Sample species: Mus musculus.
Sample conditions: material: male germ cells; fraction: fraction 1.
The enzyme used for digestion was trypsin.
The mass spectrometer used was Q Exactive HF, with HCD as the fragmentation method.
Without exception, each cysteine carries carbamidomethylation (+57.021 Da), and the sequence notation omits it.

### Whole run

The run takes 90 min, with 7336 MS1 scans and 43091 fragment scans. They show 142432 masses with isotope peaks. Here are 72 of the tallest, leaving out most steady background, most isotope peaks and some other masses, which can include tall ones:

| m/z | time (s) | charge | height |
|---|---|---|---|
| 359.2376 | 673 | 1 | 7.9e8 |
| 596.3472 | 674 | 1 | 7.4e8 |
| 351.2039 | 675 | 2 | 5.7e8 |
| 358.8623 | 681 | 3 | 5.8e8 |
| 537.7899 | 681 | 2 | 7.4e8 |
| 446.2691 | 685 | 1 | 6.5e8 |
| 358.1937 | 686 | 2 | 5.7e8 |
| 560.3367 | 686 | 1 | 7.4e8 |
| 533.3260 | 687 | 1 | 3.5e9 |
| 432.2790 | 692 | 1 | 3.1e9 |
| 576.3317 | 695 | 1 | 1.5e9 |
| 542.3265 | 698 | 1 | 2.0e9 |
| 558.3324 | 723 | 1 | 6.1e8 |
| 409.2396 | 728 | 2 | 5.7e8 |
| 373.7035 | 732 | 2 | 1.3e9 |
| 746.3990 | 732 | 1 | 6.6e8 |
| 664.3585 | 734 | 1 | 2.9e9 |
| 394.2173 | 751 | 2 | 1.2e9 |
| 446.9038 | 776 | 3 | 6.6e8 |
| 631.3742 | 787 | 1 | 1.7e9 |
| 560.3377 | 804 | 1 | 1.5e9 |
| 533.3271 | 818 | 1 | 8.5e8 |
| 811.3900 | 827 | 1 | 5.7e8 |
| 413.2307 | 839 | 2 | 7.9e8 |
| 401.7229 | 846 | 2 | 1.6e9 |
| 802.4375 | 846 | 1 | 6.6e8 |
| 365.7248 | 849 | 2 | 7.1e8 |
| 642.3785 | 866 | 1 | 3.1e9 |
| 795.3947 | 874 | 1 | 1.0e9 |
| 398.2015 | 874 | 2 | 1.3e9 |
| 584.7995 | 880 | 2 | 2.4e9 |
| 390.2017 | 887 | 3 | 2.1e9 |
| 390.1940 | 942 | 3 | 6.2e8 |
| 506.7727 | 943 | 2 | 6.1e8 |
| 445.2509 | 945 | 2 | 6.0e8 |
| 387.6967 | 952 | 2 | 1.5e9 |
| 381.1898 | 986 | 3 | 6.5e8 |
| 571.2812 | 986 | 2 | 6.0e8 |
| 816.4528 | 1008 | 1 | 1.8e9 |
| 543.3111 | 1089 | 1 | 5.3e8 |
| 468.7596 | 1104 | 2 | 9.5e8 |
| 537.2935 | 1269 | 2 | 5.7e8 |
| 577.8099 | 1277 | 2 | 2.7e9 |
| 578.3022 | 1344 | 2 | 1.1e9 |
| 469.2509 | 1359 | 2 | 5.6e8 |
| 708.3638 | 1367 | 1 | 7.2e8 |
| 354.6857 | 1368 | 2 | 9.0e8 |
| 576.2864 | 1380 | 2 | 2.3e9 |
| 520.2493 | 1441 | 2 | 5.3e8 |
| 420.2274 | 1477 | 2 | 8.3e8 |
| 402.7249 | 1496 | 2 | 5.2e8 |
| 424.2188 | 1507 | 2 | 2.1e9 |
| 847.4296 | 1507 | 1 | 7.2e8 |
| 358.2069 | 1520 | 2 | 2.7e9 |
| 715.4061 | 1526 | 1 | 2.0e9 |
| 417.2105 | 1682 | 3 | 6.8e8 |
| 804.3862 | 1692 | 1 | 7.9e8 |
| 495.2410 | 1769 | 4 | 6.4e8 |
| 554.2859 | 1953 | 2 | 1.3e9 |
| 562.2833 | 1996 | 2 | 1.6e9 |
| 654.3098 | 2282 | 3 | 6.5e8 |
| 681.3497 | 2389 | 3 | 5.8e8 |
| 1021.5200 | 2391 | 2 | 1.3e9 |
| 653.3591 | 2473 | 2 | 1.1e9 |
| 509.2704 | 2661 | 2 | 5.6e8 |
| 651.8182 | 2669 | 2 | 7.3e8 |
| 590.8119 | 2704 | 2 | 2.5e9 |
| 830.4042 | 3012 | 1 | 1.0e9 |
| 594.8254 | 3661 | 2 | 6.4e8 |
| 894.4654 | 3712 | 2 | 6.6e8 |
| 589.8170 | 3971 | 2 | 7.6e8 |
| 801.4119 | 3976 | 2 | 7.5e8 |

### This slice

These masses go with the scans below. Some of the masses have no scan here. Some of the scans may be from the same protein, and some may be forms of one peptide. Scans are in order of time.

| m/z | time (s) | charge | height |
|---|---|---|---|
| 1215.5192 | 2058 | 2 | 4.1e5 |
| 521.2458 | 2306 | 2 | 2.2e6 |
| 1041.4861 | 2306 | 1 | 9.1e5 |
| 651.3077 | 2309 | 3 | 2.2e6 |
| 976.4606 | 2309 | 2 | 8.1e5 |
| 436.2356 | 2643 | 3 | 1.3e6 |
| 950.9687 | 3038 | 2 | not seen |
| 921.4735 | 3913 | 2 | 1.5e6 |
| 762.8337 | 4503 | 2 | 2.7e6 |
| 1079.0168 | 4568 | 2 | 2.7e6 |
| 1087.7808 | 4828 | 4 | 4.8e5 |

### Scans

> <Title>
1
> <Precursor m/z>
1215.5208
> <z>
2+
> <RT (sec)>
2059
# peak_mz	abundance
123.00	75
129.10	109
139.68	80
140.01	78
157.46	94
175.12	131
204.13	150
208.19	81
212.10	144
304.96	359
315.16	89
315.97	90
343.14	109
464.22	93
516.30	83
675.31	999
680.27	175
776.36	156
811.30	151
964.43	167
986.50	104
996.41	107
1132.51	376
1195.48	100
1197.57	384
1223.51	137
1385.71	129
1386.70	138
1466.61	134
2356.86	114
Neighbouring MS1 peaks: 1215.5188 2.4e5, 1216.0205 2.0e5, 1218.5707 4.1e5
Top hit: DANQNHMGQNLQDSTTPNMEGK (probable, 90%)
Protein: X-linked retinitis pigmentosa GTPase regulator (Rpgr, Q9R0X5)
Marked peaks: y1-H2O (129.10), y2 (204.13), int. PN (212.10), y3-H2O (315.16), int. PNM (343.14), y4 (464.22), y6 (675.31), b6 (680.27), y7 (776.36), b7 (811.30), y9 (964.43), b9 (996.41), b11 (1223.51), b13 (1466.61)

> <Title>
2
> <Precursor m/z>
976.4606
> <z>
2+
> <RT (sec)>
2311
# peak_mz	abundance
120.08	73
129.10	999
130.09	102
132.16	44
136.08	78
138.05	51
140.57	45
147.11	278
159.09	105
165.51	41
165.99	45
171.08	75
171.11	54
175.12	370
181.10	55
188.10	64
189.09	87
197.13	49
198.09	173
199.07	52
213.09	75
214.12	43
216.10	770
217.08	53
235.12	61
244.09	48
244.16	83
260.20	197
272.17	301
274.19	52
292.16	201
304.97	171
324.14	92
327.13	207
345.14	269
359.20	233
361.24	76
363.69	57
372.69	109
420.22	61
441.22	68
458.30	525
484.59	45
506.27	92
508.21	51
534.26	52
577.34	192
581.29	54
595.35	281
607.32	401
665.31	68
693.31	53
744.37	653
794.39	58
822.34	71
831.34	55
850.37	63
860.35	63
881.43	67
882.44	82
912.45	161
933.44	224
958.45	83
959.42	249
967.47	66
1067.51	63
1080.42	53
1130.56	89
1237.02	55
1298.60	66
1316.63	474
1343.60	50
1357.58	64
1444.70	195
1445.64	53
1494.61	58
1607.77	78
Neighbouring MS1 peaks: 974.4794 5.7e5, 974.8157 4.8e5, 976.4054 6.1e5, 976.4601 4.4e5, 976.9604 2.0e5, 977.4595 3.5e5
Top hit: NTEYKGEYWADHPTIK (confident, 99%)
Protein: Probable E3 ubiquitin-protein ligase HERC4 (Herc4, Q6PAV2)
Marked peaks: y1-H2O (129.10), y1-NH3 (130.09), Imm-Y (136.08), y1 (147.11), Imm-W (159.09), a2 (188.10), b2-H2O (198.09), b2-NH3 (199.07), b2 (216.10), int. HP (235.12), y2 (260.20), int. YK (292.16), b3-H2O (327.13), b3 (345.14), y3 (361.24), y4 (458.30), b4 (508.21), y5-H2O (577.34), y5 (595.35), b6 (693.31), b7 (822.34), p-H2O 2+ (967.47), y9 (1130.56), y11-H2O (1298.60), y11 (1316.63), b11 (1357.58), y12 (1444.70), b12 (1494.61), y13 (1607.77)

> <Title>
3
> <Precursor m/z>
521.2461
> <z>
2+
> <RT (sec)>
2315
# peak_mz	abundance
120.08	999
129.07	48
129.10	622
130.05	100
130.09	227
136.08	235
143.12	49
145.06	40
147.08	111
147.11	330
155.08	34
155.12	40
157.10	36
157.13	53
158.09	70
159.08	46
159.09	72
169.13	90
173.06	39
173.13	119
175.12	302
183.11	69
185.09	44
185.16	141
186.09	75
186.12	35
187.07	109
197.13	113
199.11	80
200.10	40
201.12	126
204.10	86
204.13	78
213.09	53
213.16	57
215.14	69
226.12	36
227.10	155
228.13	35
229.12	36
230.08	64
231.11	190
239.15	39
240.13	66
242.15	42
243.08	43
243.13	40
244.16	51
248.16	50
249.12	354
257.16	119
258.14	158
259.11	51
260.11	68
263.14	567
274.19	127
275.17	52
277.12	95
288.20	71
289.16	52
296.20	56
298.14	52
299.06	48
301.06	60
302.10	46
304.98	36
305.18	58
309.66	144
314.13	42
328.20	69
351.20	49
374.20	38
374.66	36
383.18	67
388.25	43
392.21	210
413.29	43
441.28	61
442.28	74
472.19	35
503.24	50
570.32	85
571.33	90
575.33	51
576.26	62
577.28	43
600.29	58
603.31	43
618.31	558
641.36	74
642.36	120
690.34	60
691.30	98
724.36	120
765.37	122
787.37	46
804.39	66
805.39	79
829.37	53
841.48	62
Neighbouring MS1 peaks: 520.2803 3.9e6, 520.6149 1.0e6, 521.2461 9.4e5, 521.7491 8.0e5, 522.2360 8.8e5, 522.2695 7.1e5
Top hit: EFFPESGTK (confident, 99%)
Protein: Tyrosine--tRNA ligase, mitochondrial (Yars2, Q8BYL4)
Marked peaks: Imm-F (120.08), y1-H2O (129.10), y1-NH3 (130.09), y1 (147.11), y2 (248.16), a2 (249.12), b2-H2O (259.11), b2 (277.12), y3 (305.18), y6 2+ (309.66), int. PES (314.13), y4-H2O (374.20), y4 (392.21), y5-H2O (503.24), y6 (618.31), y7 (765.37)

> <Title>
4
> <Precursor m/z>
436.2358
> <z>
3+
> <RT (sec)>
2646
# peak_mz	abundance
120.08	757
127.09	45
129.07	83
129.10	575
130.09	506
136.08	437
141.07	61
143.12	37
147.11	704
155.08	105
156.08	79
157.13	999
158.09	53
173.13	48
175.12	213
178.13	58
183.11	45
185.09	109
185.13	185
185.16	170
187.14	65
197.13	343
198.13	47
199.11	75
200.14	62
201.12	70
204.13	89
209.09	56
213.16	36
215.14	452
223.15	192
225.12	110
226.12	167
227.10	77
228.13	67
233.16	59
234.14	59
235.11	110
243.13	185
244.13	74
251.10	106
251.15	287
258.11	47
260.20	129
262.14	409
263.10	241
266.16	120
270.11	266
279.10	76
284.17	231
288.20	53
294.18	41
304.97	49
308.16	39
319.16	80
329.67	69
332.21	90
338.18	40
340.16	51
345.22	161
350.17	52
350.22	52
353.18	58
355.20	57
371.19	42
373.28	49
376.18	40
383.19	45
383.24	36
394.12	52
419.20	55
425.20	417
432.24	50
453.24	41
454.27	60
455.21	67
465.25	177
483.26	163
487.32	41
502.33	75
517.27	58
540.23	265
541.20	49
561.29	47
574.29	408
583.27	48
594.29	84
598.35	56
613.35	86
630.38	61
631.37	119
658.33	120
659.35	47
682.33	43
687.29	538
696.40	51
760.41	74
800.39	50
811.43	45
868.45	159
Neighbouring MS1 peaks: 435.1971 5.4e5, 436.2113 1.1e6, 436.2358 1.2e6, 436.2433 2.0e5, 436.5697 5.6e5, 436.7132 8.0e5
Top hit: ELVPGDLEAVHK (confident, 99%)
Protein: Solute carrier family 38 member 10 (Slc38a10, Q5I012)
Marked peaks: y1-H2O (129.10), y1-NH3 (130.09), y1 (147.11), a2 (215.14), b2-H2O (225.12), b2 (243.13), y2-H2O (266.16), y2 (284.17), y3 (383.24), y4 (454.27), y9 2+ (483.26), y6 (696.40), y7 (811.43), y8 (868.45)

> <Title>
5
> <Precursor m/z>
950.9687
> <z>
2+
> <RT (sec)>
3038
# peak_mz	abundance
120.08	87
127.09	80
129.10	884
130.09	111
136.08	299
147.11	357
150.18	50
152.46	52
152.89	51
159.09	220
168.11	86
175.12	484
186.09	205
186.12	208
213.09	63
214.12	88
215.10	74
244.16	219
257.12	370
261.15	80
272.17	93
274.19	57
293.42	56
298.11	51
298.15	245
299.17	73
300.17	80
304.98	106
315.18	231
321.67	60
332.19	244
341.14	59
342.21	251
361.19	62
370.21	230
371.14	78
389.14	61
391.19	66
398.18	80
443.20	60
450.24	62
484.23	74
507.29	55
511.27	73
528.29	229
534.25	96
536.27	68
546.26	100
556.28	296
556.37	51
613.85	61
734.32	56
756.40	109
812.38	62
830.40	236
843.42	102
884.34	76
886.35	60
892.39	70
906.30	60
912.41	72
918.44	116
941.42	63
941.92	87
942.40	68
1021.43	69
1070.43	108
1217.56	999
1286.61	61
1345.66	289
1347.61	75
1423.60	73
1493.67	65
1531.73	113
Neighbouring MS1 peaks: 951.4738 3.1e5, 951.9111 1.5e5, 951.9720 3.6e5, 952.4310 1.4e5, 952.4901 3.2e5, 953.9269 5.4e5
Top hit: AGGALWKPVESAAESDAGGK (confident, 99%)
Protein: Solute carrier family 38 member 10 (Slc38a10, Q5I012)
Marked peaks: y1-H2O (129.10), y1-NH3 (130.09), y1 (147.11), Imm-W (159.09), b3 (186.09), y2-H2O (186.12), b4 (257.12), y3 (261.15), int. GGAL (299.17), y4 (332.19), a5 (342.21), b5 (370.21), a6 (528.29), y6 (534.25), b6 (556.28), b17-NH3 2+ (812.38), y10 (892.39), y11 (1021.43), y13 (1217.56), y14 (1345.66), y15 (1531.73)

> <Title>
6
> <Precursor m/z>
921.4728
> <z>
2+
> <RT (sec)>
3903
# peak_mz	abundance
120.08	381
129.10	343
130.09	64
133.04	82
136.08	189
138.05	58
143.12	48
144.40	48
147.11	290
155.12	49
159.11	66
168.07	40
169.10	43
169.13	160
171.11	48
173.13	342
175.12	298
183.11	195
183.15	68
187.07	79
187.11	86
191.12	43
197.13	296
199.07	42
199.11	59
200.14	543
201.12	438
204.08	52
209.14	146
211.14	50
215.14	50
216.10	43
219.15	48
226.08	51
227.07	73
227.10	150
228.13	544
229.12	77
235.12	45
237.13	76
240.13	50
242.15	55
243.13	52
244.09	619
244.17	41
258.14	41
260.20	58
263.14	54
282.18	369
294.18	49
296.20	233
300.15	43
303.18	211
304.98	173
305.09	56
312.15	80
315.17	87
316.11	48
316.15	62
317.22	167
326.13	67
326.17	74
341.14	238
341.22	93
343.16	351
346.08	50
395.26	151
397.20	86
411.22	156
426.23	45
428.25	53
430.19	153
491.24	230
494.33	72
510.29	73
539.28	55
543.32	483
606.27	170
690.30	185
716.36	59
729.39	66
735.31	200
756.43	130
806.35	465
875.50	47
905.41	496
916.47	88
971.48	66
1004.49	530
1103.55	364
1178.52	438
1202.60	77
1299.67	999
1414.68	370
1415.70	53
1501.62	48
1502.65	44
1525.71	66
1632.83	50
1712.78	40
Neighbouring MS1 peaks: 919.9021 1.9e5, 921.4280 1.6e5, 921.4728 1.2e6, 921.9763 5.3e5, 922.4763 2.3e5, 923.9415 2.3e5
Top hit: LSVQDPVVVVAEDSQEK (confident, 99%)
Protein: Solute carrier family 38 member 10 (Slc38a10, Q5I012)
Marked peaks: y1-H2O (129.10), y1-NH3 (130.09), y1 (147.11), a2 (173.13), b2-H2O (183.11), b2 (201.12), y2-H2O (258.14), b3-H2O (282.18), int. PVV (296.20), int. VAE (300.15), int. DPV (312.15), int. SVQ (315.17), int. AED (316.11), int. QDP (341.14), int. VQD (343.16), int. PVVV (395.26), b4-NH3 (411.22), b4 (428.25), int. SVQD (430.19), y4 (491.24), int. PVVVV (494.33), y5 (606.27), y6 (735.31), y7 (806.35), y8 (905.41), y9 (1004.49), y10 (1103.55), y12 (1299.67), y14-NH3 (1525.71)
Likely interfering peptide: NLIDEDGNNQWPEGLK/2 at m/z 921.43, with b2 (228.13), y2 (260.20), y3 (317.22), b3 (341.22), y6 (729.39), y8 (971.48)

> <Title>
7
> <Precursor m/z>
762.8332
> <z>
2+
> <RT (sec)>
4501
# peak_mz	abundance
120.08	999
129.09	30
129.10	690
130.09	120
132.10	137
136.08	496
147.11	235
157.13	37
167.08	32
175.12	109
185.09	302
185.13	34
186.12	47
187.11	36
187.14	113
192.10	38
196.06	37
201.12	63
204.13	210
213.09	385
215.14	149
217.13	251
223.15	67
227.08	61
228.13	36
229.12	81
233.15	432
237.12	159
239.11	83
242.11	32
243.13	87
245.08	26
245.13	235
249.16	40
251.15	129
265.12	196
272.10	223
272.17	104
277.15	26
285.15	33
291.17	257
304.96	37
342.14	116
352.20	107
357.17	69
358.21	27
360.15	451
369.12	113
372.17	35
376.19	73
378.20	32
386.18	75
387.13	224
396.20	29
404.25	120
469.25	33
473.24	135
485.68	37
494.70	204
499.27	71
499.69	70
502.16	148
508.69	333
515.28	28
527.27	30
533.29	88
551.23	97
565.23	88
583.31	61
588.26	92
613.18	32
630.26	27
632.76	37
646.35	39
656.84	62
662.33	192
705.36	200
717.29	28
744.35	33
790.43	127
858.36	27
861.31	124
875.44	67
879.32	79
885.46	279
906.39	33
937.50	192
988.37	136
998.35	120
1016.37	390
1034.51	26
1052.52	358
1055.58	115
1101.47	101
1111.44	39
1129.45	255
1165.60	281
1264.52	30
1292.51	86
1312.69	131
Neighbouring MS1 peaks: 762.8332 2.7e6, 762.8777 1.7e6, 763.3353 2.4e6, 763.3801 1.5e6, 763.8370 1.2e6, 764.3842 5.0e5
Top hit: no confident match
Several fragments fit a peptide of similar m/z: DPFLDFKEELSGK/2 at m/z 762.88, with y1 (147.11), y2 (204.13), b2 (213.09), y3 (291.17), b3 (360.15), y4 (404.25), b4 (473.24), y5 (533.29), y7 (790.43), y8 (937.50), y9 (1052.52), y10 (1165.60)

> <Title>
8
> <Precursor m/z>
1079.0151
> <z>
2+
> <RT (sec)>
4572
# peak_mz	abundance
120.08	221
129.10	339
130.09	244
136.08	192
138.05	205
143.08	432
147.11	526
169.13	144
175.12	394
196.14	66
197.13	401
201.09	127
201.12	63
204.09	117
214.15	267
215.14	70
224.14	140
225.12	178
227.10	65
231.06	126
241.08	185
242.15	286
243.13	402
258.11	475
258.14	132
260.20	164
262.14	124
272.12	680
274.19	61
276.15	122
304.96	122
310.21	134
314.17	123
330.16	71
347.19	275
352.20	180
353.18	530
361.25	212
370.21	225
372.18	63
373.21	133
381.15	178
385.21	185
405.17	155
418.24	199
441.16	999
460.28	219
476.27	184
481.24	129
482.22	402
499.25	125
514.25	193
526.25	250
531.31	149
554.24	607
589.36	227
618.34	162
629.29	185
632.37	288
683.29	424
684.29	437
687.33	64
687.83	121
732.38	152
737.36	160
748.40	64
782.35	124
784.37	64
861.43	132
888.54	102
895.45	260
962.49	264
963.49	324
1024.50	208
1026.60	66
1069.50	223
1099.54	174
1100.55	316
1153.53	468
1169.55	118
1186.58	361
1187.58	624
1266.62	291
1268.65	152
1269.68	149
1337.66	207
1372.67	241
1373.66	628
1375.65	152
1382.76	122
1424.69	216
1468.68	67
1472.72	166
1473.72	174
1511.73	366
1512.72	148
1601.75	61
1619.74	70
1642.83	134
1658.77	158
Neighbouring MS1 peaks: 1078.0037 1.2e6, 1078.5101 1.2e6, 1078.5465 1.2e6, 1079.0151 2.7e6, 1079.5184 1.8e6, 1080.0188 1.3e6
Top hit: QLQEFSSAIEEYNSALAEK (confident, 99%)
Protein: Centromere/kinetochore protein zw10 homolog (Zw10, O54692)
Marked peaks: Imm-F (120.08), y1-H2O (129.10), y1-NH3 (130.09), Imm-Y (136.08), y1 (147.11), a2 (214.15), b2-H2O (224.14), b2-NH3 (225.12), b2 (242.15), y2-H2O (258.14), y2 (276.15), int. AIE (314.17), y3-NH3 (330.16), y3 (347.19), b3-H2O (352.20), b3-NH3 (353.18), b3 (370.21), int. IEE (372.18), int. QEF (405.17), y4 (460.28), b4-H2O (481.24), b4-NH3 (482.22), b4 (499.25), y5 (531.31), y6 (618.34), b5-NH3 (629.29), y7 (732.38), y8 (895.45), y9 (1024.50), y10 (1153.53), y11 (1266.62), y12 (1337.66), y13 (1424.69), y14 (1511.73), y15 (1658.77)
Likely interfering peptide: AAELEMELNEHSLVIDTLK/2 at m/z 1078.05, with b2 (143.08), y2 (260.20), b3 (272.12), b4 (385.21), y4 (476.27), b5 (514.25), y5 (589.36)

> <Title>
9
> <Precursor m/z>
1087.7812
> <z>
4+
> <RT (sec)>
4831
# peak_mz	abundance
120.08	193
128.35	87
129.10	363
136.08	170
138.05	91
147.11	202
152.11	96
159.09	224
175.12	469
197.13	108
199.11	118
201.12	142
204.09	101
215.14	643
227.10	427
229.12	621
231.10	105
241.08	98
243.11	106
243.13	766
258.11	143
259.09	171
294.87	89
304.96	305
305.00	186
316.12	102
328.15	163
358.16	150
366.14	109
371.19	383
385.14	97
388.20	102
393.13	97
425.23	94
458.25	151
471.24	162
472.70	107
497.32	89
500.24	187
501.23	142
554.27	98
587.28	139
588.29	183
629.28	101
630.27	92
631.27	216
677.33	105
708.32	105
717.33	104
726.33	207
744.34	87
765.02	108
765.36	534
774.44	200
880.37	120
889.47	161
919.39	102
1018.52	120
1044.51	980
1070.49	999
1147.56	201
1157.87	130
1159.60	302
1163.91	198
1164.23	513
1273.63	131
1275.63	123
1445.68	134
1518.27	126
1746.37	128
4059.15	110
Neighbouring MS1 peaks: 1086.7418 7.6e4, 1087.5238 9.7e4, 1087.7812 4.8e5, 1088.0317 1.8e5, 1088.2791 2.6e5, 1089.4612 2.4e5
Top hit: EIVEEGSIPETEGSETIDITDEKLDEVLKEEDSASLLQR picked at isotope +2 (probable, 90%)
Protein: X-linked retinitis pigmentosa GTPase regulator (Rpgr, Q9R0X5)
Marked peaks: y1 (175.12), a2 (215.14), b2 (243.13), int. EEG (316.12), int. PET (328.15), int. VEE (358.16), b4 (471.24), b7-H2O (726.33), b7 (744.34), y7 (774.44), y8 (889.47), y9 (1018.52), y10 (1147.56), y20 2+ (1159.60), y31 3+ (1163.91), y22 2+ (1273.63), y11 (1275.63)

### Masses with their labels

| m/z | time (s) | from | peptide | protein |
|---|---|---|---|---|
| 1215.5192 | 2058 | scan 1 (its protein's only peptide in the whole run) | DANQNHMGQNLQDSTTPNMEGK | Rpgr (rests on one peptide) |
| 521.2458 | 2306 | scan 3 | EFFPESGTK | Yars2 |
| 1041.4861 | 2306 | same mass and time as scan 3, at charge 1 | EFFPESGTK | Yars2 |
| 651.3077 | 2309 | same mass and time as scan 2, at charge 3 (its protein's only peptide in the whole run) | NTEYKGEYWADHPTIK | Herc4 (rests on one peptide) |
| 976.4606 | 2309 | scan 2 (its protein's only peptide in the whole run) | NTEYKGEYWADHPTIK | Herc4 (rests on one peptide) |
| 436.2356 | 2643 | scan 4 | ELVPGDLEAVHK | Slc38a10 |
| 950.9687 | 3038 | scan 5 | AGGALWKPVESAAESDAGGK | Slc38a10 |
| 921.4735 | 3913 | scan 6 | LSVQDPVVVVAEDSQEK | Slc38a10 |
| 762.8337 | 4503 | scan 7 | no label | - |
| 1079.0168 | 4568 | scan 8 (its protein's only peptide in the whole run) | QLQEFSSAIEEYNSALAEK | Zw10 (rests on one peptide) |
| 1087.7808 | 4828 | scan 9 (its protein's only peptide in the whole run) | EIVEEGSIPETEGSETIDITDEKLDEVLKEEDSASLLQR picked at isotope +2 | Rpgr (rests on one peptide) |

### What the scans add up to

- Scans 1 and 9: 2 peptides of X-linked retinitis pigmentosa GTPase regulator (Rpgr, Q9R0X5). These scans cover residues 855-893 and 973-994 of its 1001 residues.
- Scans 4, 5 and 6: 3 peptides of Solute carrier family 38 member 10 (Slc38a10, Q5I012). These scans cover residues 428-444, 626-645 and 846-857 of its 1090 residues.